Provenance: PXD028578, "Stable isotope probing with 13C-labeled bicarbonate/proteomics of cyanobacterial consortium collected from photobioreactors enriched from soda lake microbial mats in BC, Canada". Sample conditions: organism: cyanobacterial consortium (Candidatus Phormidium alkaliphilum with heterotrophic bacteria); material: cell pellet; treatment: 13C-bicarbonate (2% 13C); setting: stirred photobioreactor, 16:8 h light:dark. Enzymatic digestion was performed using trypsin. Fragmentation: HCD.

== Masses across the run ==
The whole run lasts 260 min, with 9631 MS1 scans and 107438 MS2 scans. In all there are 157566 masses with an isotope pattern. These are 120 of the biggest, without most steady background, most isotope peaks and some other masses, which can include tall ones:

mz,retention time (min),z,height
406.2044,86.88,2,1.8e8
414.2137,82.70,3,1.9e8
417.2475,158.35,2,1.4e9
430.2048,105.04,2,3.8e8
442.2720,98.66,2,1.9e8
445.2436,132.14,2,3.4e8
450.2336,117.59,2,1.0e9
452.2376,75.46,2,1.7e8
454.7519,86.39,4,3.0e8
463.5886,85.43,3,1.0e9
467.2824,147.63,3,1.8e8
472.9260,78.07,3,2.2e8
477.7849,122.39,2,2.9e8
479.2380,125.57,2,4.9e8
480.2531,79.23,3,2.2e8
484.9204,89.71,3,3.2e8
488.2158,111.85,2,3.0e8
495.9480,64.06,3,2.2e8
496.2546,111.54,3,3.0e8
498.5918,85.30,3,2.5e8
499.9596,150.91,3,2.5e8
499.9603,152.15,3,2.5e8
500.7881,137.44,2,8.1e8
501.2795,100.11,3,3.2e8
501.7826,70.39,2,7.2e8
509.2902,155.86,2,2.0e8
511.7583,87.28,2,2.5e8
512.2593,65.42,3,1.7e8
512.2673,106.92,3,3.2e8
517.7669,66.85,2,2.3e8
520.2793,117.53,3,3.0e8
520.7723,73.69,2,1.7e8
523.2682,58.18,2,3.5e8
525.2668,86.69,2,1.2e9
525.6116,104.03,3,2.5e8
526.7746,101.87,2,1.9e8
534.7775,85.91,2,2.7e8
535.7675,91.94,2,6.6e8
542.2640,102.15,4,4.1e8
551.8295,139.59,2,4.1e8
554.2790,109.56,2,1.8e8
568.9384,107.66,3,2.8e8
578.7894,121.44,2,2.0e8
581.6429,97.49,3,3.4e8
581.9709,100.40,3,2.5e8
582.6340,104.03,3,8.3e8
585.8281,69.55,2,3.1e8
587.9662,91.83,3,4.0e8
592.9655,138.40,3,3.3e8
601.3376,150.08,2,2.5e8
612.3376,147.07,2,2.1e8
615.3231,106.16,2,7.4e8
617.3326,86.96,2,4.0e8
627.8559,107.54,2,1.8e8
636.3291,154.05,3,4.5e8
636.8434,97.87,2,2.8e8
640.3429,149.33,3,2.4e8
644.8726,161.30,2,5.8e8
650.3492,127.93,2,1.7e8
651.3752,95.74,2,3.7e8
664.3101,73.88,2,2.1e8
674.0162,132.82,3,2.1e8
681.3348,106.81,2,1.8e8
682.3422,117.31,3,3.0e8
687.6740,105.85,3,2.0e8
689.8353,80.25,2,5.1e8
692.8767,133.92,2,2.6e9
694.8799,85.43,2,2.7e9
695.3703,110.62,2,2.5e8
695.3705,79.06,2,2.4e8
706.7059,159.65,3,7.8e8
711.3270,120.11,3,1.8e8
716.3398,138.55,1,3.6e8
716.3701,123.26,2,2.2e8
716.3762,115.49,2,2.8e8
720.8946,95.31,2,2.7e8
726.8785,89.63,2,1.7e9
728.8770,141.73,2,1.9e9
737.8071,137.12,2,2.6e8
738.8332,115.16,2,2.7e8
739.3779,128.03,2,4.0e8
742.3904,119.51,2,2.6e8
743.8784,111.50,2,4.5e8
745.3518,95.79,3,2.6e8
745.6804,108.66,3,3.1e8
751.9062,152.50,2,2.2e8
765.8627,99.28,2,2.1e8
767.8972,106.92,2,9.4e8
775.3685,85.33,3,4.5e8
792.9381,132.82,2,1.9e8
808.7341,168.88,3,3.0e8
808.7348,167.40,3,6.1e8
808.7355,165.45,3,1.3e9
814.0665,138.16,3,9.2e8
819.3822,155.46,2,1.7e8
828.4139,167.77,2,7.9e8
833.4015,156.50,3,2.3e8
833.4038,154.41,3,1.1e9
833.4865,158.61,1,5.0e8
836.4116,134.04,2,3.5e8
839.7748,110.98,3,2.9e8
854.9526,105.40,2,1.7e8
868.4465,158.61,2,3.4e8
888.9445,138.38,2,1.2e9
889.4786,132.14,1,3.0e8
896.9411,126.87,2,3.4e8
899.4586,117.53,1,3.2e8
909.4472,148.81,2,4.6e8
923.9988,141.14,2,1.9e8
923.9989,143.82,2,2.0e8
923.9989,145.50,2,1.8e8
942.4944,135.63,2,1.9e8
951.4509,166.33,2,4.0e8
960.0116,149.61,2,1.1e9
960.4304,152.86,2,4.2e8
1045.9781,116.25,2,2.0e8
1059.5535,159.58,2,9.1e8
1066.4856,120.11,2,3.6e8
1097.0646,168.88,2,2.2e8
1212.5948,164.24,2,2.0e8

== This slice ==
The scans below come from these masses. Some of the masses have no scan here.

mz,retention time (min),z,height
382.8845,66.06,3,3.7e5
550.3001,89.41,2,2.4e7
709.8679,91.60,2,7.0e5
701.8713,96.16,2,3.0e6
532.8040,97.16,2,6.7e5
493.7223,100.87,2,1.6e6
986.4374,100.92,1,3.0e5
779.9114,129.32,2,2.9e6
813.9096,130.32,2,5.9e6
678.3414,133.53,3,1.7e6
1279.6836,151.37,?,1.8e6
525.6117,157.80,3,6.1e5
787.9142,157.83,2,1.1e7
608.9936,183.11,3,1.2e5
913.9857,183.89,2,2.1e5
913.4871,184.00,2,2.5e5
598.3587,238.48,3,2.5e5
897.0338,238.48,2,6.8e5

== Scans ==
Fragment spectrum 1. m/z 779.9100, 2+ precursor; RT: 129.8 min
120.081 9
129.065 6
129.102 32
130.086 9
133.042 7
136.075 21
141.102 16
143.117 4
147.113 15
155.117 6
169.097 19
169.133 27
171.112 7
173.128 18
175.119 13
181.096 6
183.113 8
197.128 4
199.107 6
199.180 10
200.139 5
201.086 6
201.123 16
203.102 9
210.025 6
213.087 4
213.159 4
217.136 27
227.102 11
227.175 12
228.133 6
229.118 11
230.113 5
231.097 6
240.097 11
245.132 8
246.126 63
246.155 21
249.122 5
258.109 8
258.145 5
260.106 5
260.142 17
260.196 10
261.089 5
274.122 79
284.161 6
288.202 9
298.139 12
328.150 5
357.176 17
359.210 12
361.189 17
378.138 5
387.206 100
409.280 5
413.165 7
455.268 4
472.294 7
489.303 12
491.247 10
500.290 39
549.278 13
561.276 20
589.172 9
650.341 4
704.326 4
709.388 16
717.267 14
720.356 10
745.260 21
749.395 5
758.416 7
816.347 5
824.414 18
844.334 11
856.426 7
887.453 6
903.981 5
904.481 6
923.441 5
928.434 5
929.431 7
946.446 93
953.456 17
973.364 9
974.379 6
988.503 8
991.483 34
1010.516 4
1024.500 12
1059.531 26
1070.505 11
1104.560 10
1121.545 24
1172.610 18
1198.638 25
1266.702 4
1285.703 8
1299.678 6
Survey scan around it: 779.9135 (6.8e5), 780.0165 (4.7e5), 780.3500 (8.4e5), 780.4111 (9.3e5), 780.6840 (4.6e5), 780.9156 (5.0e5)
Matched peaks: y1 (147.113) | y4 (491.247) | y6 (720.356) | y8 (946.446) | y9 (1059.531) | y10 (1172.610) | y11 (1285.703) | b2 (274.122) | b3 (387.206) | b4 (500.290) | y1-H2O (129.102) | y1-NH3 (130.086) | y2-H2O (258.145) | y8-H2O (928.434) | a1 (133.042) | a2 (246.126) | a3 (359.210) | a4 (472.294) | PET internal (328.150)
Top candidate: C(cam)LIIIPETQSQEK (0.99)

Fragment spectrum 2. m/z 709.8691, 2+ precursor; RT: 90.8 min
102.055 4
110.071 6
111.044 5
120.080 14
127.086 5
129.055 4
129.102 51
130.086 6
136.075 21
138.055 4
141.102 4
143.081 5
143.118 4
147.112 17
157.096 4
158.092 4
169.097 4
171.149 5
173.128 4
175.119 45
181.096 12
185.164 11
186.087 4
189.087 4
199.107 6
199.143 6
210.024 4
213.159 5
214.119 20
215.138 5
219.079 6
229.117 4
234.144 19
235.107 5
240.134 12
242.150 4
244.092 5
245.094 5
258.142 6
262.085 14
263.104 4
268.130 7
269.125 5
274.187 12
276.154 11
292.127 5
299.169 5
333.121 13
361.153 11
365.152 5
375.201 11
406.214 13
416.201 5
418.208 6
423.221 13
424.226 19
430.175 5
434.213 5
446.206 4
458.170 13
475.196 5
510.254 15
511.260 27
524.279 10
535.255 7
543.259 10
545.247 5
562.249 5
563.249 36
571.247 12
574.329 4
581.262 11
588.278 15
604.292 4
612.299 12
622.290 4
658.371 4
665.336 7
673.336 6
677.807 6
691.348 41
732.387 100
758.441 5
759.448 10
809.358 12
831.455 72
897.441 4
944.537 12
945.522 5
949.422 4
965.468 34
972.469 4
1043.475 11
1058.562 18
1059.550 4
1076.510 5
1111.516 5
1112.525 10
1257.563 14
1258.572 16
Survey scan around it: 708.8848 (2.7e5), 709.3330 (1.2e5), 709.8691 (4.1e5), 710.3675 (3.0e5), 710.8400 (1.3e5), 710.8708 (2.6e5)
Matched peaks: y1 (147.112) | y8 (732.387) | y9 (831.455) | y10 (944.537) | b2 (143.081) | b3 (214.119) | b4 (361.153) | b5 (475.196) | b6 (588.278) | y1-H2O (129.102) | y1-NH3 (130.086) | b5-NH3 (458.170) | b6-CH4SO (524.279) | AM(ox)N internal (333.121) | AM(ox)NI internal (446.206)
Top candidate: AAAM(ox)NIVPTSTGAAK (0.99)

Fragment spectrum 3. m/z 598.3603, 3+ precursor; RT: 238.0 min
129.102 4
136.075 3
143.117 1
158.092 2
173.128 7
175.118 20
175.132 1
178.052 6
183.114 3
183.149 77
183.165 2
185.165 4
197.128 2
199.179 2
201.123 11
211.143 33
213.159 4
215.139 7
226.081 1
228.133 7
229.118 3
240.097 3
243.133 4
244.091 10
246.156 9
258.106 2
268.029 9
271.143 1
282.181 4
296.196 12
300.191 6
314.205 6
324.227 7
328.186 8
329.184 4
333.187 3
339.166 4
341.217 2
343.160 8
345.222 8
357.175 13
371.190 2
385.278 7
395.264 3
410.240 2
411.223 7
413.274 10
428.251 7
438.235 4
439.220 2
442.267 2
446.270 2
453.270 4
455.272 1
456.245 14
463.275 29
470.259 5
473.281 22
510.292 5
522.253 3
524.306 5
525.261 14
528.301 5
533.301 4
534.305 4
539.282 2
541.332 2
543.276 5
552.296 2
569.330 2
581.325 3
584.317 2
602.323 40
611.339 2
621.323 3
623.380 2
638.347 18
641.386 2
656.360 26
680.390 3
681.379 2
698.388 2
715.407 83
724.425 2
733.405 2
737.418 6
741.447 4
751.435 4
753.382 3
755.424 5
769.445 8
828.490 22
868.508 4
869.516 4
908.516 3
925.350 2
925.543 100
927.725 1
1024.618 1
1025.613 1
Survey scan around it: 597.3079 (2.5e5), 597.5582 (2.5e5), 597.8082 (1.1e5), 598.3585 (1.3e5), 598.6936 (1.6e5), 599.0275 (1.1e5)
Matched peaks: y1 (175.118) | y2 (246.156) | y3 (345.222) | y4 (473.281) | y5 (602.323) | y6 (715.407) | y7 (828.490) | y8 (925.543) | y8++ (463.275) | y9 (1024.618) | b2 (201.123) | b3 (314.205) | b4 (413.274) | b5 (541.332) | b6 (656.360) | b7 (769.445) | b8 (868.508) | y1-NH3 (158.092) | y4-H2O (455.272) | y5-H2O (584.317) | y8-NH3 (908.516) | b2-H2O (183.114) | b3-H2O (296.196) | b4-H2O (395.264) | b5-NH3 (524.306) | b6-H2O (638.347) | b7-H2O (751.435) | a2 (173.128) | a4 (385.278) | a7 (741.447) | PI-CO internal (183.149) | LV-CO internal (185.165) | VP internal (197.128) | PI internal (211.143) | LV internal (213.159) | LE-CO internal (215.139) | VQ internal (228.133) | DL internal (229.118) | EQ-H2O internal (240.097) | LE internal (243.133) | QD internal (244.091) | EQ internal (258.106) | SLV-H2O internal (282.181) | SLV internal (300.191) | PIL internal (324.227) | DLV internal (328.186) | LVQ internal (341.217) | VQD internal (343.160) | QDL internal (357.175) | LEQ internal (371.190) | SLVQ internal (428.251) | PILE internal (453.270) | LVQD internal (456.245) | LEQV internal (470.259) | PILEQ internal (581.325) | y9 isotope (1025.613)
Top candidate: ISLVQDLVPILEQVAR (0.90)

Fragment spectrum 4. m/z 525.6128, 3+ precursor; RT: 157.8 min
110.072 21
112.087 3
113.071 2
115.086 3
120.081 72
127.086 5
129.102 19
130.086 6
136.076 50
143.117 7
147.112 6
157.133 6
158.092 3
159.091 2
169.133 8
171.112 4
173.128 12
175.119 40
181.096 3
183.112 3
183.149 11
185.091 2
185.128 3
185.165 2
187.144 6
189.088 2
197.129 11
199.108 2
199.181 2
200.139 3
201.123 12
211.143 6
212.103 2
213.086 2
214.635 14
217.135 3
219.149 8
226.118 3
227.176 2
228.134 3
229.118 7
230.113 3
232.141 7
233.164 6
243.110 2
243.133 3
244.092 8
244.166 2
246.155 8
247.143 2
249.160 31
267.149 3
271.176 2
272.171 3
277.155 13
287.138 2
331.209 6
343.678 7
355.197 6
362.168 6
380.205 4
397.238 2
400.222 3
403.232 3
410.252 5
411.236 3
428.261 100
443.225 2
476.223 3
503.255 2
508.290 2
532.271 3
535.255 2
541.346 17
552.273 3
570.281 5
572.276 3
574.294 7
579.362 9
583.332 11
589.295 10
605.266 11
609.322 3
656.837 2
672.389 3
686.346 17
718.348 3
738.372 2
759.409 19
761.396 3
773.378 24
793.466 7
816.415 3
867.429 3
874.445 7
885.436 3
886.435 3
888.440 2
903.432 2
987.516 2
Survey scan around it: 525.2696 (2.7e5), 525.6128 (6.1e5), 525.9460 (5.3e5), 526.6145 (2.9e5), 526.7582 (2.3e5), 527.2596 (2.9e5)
Matched peaks: y1 (175.119) | y2 (232.141) | y3 (331.209) | y4 (428.261) | y4++ (214.635) | y5 (541.346) | y5++ (271.176) | y7 (759.409) | y8 (874.445) | b2 (230.113) | b3 (287.138) | b4 (400.222) | b8 (816.415) | y1-NH3 (158.092) | y4-H2O (410.252) | y4-NH3 (411.236) | b2-H2O (212.103) | b2-NH3 (213.086) | b6-H2O (570.281) | Imm-R-NH3 (112.087)
Top candidate: QTGITSIDAM(ox)IPVGR (0.99)

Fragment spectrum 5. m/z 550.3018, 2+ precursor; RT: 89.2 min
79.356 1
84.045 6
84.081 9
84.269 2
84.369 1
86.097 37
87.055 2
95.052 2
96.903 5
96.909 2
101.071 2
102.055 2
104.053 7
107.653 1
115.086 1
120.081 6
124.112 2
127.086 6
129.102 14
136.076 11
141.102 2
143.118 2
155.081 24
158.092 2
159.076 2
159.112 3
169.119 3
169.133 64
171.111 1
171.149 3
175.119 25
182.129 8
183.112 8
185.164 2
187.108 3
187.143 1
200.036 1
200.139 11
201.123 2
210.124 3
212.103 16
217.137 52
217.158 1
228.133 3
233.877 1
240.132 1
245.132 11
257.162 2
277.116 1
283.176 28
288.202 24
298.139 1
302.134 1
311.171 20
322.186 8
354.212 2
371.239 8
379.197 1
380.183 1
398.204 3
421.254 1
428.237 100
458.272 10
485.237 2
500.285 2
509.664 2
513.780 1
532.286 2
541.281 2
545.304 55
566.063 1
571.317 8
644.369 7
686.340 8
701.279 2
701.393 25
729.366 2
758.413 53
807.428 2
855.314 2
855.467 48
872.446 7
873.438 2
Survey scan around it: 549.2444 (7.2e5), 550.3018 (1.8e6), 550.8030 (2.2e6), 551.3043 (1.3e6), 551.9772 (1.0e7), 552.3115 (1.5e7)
Matched peaks: y1 (175.119) | y3 (371.239) | y4 (458.272) | y5 (545.304) | y6 (644.369) | y7 (701.393) | y8 (758.413) | y9 (855.467) | y9++ (428.237) | b2 (245.132) | b8 (729.366) | y1-NH3 (158.092) | y2-NH3 (257.162) | y3-NH3 (354.212) | a2 (217.137) | PG-CO internal (127.086) | PG internal (155.081) | VS-CO internal (159.112) | VS internal (187.108) | PGG internal (212.103) | PGGV internal (311.171) | PGGVS internal (398.204) | PGGVSS internal (485.237) | Imm-L/I (86.097) | Imm-M (104.053)
Top candidate: LMPGGVSSPVR (0.99)

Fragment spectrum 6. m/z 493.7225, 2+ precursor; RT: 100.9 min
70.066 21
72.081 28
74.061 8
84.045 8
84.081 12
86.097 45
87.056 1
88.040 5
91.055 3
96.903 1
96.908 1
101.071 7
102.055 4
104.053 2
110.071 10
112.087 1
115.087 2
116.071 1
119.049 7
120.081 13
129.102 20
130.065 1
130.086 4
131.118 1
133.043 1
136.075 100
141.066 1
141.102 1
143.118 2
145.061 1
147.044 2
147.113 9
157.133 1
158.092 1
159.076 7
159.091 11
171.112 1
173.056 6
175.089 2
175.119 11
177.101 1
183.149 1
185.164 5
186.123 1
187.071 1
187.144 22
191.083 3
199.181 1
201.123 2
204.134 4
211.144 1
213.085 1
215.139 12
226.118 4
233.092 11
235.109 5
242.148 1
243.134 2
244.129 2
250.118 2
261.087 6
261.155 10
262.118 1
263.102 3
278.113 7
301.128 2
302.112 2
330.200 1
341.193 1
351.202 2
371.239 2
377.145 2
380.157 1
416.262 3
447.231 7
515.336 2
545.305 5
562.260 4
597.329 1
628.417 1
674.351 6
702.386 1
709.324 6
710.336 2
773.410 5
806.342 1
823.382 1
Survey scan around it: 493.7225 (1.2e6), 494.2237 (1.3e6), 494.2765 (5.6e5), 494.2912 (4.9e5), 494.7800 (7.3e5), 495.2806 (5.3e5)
Matched peaks: y1 (147.113) | y2 (261.155) | y3 (447.231) | y4 (562.260) | y5 (709.324) | b2 (278.113) | y1-H2O (129.102) | y1-NH3 (130.086) | y2-NH3 (244.129) | y6-NH3 (806.342) | b2-NH3 (261.087) | a2 (250.118) | NFD internal (377.145) | Imm-K-NH3 (84.081) | Imm-N (87.056) | Imm-D (88.040) | Imm-F (120.081) | Imm-Y (136.075) | Imm-W (159.091)
Top candidate: YNFDWNK (0.99)

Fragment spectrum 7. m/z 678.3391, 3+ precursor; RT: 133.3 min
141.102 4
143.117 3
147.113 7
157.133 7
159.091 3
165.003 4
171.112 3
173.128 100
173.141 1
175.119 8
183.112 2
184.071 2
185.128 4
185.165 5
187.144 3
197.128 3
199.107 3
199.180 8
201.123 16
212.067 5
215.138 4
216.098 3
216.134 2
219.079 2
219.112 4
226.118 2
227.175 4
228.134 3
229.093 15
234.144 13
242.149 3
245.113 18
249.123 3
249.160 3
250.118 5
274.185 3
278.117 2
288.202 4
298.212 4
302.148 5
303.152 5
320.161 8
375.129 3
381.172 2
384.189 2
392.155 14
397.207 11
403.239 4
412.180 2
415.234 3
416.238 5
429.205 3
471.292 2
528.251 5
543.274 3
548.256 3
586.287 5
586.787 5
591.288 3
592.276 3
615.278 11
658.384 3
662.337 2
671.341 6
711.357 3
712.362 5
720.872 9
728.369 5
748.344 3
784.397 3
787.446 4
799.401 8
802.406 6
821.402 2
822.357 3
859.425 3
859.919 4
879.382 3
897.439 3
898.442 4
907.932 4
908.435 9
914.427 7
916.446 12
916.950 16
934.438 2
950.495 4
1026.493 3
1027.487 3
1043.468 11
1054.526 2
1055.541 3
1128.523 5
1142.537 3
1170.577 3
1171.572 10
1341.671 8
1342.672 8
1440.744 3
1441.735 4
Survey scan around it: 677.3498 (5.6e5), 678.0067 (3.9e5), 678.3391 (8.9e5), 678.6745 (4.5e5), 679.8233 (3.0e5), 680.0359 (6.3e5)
Matched peaks: y1 (147.113) | y2 (234.144) | y3 (397.207) | y3++ (199.107) | y4 (528.251) | y5 (615.278) | y6 (728.369) | y7 (799.401) | y8 (914.427) | y9 (1043.468) | y10 (1171.572) | y10++ (586.287) | y12 (1341.671) | y12++ (671.341) | y13 (1440.744) | y13++ (720.872) | y14++ (802.406) | y15++ (859.425) | y16++ (916.446) | b2 (201.123) | b4 (429.205) | b5 (592.276) | y2-H2O (216.134) | y12-H2O++ (662.337) | y13-NH3++ (712.362) | y16-NH3++ (907.932) | b2-H2O (183.112) | b4-NH3 (412.180) | b17-H2O++ (934.438) | a2 (173.128) | GL-CO internal (143.117) | AL-CO internal (157.133) | GL internal (171.112) | AL internal (185.128) | SM internal (219.079) | LN internal (228.134) | NN internal (229.093) | YVG internal (320.161) | NNY internal (392.155) | y10++ isotope (586.787) | y15++ isotope (859.919) | y16-NH3++ isotope (908.435) | y16++ isotope (916.950) | y12 isotope (1342.672) | y13 isotope (1441.735)
Top candidate: SLNNYVGLKEDALSMYSK selected as M+1 (0.99)

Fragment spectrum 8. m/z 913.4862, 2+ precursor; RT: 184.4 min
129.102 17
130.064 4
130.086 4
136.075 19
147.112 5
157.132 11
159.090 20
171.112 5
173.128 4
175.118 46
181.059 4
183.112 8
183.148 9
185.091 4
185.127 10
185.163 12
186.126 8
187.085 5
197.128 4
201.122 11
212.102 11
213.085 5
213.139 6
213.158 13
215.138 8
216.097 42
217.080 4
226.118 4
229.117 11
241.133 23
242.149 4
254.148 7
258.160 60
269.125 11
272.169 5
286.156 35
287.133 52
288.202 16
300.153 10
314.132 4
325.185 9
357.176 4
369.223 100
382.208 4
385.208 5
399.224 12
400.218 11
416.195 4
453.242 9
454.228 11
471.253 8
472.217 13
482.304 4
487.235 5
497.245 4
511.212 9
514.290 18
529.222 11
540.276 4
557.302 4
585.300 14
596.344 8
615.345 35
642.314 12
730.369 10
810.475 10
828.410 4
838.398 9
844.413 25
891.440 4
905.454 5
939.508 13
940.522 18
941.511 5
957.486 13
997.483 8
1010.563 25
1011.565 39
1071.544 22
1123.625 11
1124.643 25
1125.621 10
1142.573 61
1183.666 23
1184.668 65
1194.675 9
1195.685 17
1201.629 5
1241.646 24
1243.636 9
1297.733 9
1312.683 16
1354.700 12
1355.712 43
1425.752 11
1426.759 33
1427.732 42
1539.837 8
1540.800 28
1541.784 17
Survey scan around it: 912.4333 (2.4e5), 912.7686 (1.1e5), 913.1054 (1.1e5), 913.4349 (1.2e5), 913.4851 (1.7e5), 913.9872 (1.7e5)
Matched peaks: y1 (175.118) | y2 (272.169) | y3 (369.223) | y4 (482.304) | y5 (596.344) | y7 (810.475) | y8 (939.508) | y9 (1010.563) | y10 (1123.625) | y11 (1194.675) | y12 (1354.700) | y13 (1425.752) | b2 (216.097) | b3 (287.133) | b4 (400.218) | b5 (471.253) | b3-H2O (269.125) | b4-H2O (382.208) | b5-H2O (453.242) | b5-NH3 (454.228) | b10-H2O (997.483) | NIP internal (325.185) | AIAE internal (385.208) | ALAC(cam) internal (416.195) | y9 isotope (1011.565) | y11 isotope (1195.685) | y12 isotope (1355.712) | y13 isotope (1426.759)
Top candidate: SQALAC(cam)AIAETLNIPPR selected as M+1 (0.99)

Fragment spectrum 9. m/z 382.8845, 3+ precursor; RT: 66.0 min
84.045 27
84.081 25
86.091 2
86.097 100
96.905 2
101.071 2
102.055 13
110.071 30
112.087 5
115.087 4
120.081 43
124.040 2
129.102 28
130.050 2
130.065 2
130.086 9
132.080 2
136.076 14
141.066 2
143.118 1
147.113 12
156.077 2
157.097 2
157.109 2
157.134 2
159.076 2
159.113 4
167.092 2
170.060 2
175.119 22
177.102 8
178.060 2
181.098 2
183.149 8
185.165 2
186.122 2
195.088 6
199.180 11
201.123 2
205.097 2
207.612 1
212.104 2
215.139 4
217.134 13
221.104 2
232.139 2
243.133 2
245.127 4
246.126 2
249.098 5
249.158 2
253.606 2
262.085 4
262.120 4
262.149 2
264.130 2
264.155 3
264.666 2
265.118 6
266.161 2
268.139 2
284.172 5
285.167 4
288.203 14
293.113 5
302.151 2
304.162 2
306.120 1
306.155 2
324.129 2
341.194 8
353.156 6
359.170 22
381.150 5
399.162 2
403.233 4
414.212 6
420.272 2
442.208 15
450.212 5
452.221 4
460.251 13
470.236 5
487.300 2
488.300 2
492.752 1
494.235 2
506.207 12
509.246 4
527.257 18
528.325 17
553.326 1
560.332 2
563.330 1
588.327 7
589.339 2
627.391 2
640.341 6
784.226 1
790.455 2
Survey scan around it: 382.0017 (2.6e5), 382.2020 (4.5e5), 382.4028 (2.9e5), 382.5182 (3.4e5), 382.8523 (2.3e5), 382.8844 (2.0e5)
Matched peaks: -
Top candidate: no confident match

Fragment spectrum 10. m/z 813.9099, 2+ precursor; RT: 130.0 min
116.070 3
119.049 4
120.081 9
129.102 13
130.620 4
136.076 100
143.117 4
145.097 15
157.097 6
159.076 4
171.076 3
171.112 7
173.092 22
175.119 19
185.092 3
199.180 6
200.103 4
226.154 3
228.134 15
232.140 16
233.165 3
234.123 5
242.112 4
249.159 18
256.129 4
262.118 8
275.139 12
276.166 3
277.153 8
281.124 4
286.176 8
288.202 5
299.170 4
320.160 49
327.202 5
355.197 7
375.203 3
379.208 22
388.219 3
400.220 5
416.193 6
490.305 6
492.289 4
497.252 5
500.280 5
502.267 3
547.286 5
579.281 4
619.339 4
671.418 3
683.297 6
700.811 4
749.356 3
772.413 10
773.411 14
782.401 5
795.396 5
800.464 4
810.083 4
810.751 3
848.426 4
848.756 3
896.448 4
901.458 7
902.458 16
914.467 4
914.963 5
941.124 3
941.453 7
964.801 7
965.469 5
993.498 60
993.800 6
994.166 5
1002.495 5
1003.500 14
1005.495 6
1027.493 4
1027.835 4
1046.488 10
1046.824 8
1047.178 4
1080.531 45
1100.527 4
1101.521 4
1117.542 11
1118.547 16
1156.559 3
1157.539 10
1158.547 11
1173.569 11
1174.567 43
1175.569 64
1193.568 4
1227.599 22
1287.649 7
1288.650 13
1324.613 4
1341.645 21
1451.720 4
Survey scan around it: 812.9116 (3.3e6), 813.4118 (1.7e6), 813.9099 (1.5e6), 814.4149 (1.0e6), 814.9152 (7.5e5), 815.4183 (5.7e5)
Matched peaks: y1 (175.119) | y2 (276.166) | y5 (619.339) | y6 (782.401) | y7 (896.448) | y8 (993.498) | y8++ (497.252) | y9 (1080.531) | y10 (1227.599) | y11 (1341.645) | b2 (173.092) | b3 (286.176) | b4 (400.220) | b5 (547.286) | y11-NH3 (1324.613) | a2 (145.097) | AIN internal (299.170) | INF internal (375.203) | Imm-F (120.081) | Imm-Y (136.076)
Top candidate: TAINFSPNYETITR (0.99)

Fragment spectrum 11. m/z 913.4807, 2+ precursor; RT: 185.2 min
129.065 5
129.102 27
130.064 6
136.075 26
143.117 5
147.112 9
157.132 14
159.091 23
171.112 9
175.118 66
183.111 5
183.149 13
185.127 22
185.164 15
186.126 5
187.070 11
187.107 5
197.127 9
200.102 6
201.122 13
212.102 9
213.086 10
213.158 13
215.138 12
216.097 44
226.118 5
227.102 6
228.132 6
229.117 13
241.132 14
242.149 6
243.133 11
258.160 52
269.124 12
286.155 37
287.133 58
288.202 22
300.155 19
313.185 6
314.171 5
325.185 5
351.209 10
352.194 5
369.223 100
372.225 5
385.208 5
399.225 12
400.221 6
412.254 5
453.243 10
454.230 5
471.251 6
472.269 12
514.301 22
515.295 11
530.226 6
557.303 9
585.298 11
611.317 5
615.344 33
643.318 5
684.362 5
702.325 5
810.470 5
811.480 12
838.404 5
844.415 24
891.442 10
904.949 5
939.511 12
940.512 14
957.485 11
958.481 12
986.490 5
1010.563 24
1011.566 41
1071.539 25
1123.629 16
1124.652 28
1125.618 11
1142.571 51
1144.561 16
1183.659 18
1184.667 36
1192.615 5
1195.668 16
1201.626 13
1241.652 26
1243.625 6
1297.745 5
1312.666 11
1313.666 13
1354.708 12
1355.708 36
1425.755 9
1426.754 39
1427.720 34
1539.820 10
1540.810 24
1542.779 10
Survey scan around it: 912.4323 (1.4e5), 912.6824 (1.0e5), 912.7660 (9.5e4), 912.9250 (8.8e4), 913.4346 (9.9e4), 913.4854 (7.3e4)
Matched peaks: y1 (175.118) | y3 (369.223) | y7 (811.480) | y8 (940.512) | y9 (1011.566) | y10 (1124.652) | y11 (1195.668) | y12 (1355.708) | y13 (1426.754) | y14 (1539.820) | b2 (216.097) | b3 (287.133) | b4 (400.221) | b5 (471.251) | b7 (702.325) | y3-NH3 (352.194) | b3-H2O (269.124) | b5-H2O (453.243) | b5-NH3 (454.230) | a4 (372.225) | precursor-NH3++ (904.949) | QAL internal (313.185) | IAE internal (314.171) | AIAE internal (385.208)
Top candidate: SQALAC(cam)AIAETLN(deam)IPPR (0.90)

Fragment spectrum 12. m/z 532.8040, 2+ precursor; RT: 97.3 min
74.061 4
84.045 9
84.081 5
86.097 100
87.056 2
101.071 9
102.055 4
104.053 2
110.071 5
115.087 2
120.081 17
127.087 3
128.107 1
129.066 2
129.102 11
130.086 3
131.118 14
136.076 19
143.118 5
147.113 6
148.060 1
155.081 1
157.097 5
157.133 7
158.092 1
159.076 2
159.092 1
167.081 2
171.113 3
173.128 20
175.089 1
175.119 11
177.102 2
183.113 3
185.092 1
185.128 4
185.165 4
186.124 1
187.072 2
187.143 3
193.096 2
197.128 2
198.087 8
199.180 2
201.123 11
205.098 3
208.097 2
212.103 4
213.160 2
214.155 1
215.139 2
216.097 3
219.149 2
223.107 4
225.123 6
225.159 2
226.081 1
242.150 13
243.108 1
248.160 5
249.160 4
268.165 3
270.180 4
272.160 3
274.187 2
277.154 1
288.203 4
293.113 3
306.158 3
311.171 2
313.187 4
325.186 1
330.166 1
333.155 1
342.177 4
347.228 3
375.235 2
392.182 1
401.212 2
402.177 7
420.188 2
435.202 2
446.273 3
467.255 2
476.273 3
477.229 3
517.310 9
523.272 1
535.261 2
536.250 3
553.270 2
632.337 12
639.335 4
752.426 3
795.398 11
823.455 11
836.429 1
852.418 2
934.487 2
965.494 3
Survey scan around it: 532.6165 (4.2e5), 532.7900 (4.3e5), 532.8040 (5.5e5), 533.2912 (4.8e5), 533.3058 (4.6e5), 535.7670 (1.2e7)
Matched peaks: y1 (147.113) | y2 (248.160) | y3 (347.228) | y4 (476.273) | y5 (639.335) | y6 (752.426) | y7 (823.455) | b2 (242.150) | b3 (313.187) | y1-H2O (129.102) | y1-NH3 (130.086) | y8-NH3 (934.487) | y8-H2O++ (467.255) | b2-NH3 (225.123) | a2 (214.155) | EVT internal (330.166) | YEV internal (392.182) | Imm-T (74.061) | Imm-E-H2O (84.045) | Imm-K-NH3 (84.081) | Imm-L/I (86.097) | Imm-Q (101.071) | Imm-E (102.055) | Imm-Y (136.076)
Top candidate: LQALYEVTK (0.99)

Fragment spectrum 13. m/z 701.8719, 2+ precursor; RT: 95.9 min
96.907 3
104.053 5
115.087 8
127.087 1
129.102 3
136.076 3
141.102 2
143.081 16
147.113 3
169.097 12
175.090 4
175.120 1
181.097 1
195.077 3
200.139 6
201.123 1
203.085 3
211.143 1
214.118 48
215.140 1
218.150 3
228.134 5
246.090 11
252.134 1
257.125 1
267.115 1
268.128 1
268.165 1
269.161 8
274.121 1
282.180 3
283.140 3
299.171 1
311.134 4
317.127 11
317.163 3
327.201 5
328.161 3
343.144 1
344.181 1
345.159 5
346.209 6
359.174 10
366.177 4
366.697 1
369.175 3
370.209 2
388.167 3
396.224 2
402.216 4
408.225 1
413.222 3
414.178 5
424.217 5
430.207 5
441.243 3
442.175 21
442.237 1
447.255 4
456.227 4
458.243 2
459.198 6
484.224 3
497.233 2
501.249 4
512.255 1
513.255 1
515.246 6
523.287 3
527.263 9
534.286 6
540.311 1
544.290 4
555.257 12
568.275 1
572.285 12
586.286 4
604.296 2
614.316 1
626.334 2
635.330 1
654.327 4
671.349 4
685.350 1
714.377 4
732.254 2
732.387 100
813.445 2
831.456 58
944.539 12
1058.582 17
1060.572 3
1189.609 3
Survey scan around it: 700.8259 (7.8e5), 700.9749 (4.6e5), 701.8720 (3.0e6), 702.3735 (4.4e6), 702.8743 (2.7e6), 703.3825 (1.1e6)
Relative to scan 2, the neutral mass is about 15.99 Da lighter. Recurring here: that scan's b2, b3, y1, y8, y9 and y10. Shifted by that mass: that scan's b4 to 345.159, b5 to 459.198, b6 to 572.285.
Matched peaks: y1 (147.113) | y2 (218.150) | y4 (346.209) | y5 (447.255) | y6 (534.286) | y7 (635.330) | y8 (732.387) | y8++ (366.697) | y9 (831.456) | y10 (944.539) | y11 (1058.582) | b2 (143.081) | b3 (214.118) | b4 (345.159) | b5 (459.198) | b6 (572.285) | b7 (671.349) | y1-H2O (129.102) | y2-H2O (200.139) | y2-NH3 (201.123) | y8-H2O (714.377) | y9-H2O (813.445) | b5-NH3 (442.175) | b6-NH3 (555.257) | b7-NH3 (654.327) | a2 (115.087) | a4 (317.163) | a6 (544.290) | AM-CO internal (175.090) | AM internal (203.085) | NI internal (228.134) | MN internal (246.090) | AAM internal (274.121) | AMN internal (317.127) | NIV internal (327.201) | MNI internal (359.174) | AAMN internal (388.167) | MNIV internal (458.243) | PTSTGA internal (515.246) | Imm-M (104.053)
Top candidate: AAAMNIVPTSTGAAK (0.99)

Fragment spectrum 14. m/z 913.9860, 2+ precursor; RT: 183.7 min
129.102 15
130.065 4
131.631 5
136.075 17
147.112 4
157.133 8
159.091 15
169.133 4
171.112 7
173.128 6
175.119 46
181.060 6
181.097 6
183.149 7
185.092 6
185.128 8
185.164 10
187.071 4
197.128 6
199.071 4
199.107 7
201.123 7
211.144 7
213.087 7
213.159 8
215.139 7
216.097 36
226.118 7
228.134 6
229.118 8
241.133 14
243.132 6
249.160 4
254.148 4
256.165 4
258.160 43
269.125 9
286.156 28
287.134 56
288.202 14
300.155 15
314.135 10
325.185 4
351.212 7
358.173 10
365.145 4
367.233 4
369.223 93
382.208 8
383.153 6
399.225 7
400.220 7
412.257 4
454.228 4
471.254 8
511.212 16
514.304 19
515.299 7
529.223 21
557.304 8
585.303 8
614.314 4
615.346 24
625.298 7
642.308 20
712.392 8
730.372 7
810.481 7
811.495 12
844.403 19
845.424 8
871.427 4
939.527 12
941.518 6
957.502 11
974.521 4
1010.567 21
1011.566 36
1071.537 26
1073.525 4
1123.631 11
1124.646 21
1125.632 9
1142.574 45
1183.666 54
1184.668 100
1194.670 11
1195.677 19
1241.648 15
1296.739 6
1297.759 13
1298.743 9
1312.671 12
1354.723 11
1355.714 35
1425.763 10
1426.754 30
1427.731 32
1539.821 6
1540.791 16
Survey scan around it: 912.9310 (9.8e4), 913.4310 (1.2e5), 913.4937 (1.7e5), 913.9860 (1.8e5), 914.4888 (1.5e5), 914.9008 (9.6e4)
Matched peaks: y1 (175.119) | y3 (369.223) | y7 (810.481) | y8 (939.527) | y9 (1010.567) | y10 (1123.631) | y11 (1194.670) | y12 (1354.723) | y13 (1425.763) | b2 (216.097) | b3 (287.134) | b4 (400.220) | b5 (471.254) | y3-H2O (351.212) | b2-NH3 (199.071) | b3-H2O (269.125) | b4-H2O (382.208) | b5-NH3 (454.228) | ALA internal (256.165) | NIP internal (325.185) | y9 isotope (1011.566) | y11 isotope (1195.677)
Top candidate: SQALAC(cam)AIAETLNIPPR selected as M+2 (0.99)

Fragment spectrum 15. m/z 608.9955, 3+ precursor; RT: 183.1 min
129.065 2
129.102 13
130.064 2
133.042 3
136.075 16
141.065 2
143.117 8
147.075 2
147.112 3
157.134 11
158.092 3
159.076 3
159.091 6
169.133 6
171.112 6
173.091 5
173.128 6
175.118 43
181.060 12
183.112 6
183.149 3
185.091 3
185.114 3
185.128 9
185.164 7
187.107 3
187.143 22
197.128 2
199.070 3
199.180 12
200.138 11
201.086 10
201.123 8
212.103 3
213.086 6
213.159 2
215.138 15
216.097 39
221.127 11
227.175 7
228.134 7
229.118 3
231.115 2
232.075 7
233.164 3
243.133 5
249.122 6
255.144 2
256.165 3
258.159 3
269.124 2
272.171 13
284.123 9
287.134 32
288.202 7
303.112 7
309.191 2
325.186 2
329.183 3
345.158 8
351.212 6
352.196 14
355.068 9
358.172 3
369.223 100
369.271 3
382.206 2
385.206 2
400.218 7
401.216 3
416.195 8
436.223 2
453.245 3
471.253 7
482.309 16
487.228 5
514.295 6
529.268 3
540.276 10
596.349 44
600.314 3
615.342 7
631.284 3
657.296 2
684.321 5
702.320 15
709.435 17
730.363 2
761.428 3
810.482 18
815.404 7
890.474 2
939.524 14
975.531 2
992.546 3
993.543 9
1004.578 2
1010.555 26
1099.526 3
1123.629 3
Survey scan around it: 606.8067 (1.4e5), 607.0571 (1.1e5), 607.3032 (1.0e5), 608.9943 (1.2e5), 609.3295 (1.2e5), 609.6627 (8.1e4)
Against scan 11, the neutral mass is about 0.98 Da lighter. The peaks in common include that scan's b2, b3, b4, b5, b7, y1 and y3. Shifted by that mass: scan 11's y7 to 810.482, y8 to 939.524.
Matched peaks: y1 (175.118) | y2 (272.171) | y3 (369.223) | y3++ (185.114) | y4 (482.309) | y5 (596.349) | y6 (709.435) | y7 (810.482) | y8 (939.524) | y9 (1010.555) | b2 (216.097) | b3 (287.134) | b4 (400.218) | b5 (471.253) | b6 (631.284) | b7 (702.320) | b8 (815.404) | y1-NH3 (158.092) | y2-NH3 (255.144) | y3-H2O (351.212) | y3-NH3 (352.196) | y9-H2O (992.546) | y9-NH3 (993.543) | b2-NH3 (199.070) | b3-H2O (269.124) | b4-H2O (382.206) | b5-H2O (453.245) | AL-CO internal (157.134) | AE-CO internal (173.091) | AL internal (185.128) | TL-CO internal (187.143) | TL-H2O internal (197.128) | LN-CO internal (200.138) | AE internal (201.086) | TL internal (215.138) | LN internal (228.134) | AC(cam) internal (232.075) | ALA internal (256.165) | AC(cam)A internal (303.112) | NIP internal (325.186) | TLN internal (329.183) | LAC(cam) internal (345.158) | AIAE internal (385.206) | ALAC(cam) internal (416.195) | Imm-C(cam) (133.042)
Top candidate: SQALAC(cam)AIAETLNIPPR (0.99)

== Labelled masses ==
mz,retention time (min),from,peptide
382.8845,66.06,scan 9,unknown
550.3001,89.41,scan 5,LMPGGVSSPVR
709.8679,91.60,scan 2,AAAM(ox)NIVPTSTGAAK
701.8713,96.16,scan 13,AAAMNIVPTSTGAAK
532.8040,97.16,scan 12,LQALYEVTK
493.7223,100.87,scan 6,YNFDWNK
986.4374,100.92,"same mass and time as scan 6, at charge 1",YNFDWNK
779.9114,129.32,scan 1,C(cam)LIIIPETQSQEK
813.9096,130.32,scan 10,TAINFSPNYETITR
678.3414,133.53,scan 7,SLNNYVGLKEDALSMYSK selected as M+1
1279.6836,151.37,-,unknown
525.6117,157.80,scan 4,QTGITSIDAM(ox)IPVGR
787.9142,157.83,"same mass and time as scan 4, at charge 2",QTGITSIDAM(ox)IPVGR
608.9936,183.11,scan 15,SQALAC(cam)AIAETLNIPPR
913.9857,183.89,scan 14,SQALAC(cam)AIAETLNIPPR selected as M+2
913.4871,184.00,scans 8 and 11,SQALAC(cam)AIAETLNIPPR selected as M+1
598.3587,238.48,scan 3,ISLVQDLVPILEQVAR
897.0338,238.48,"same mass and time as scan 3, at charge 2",ISLVQDLVPILEQVAR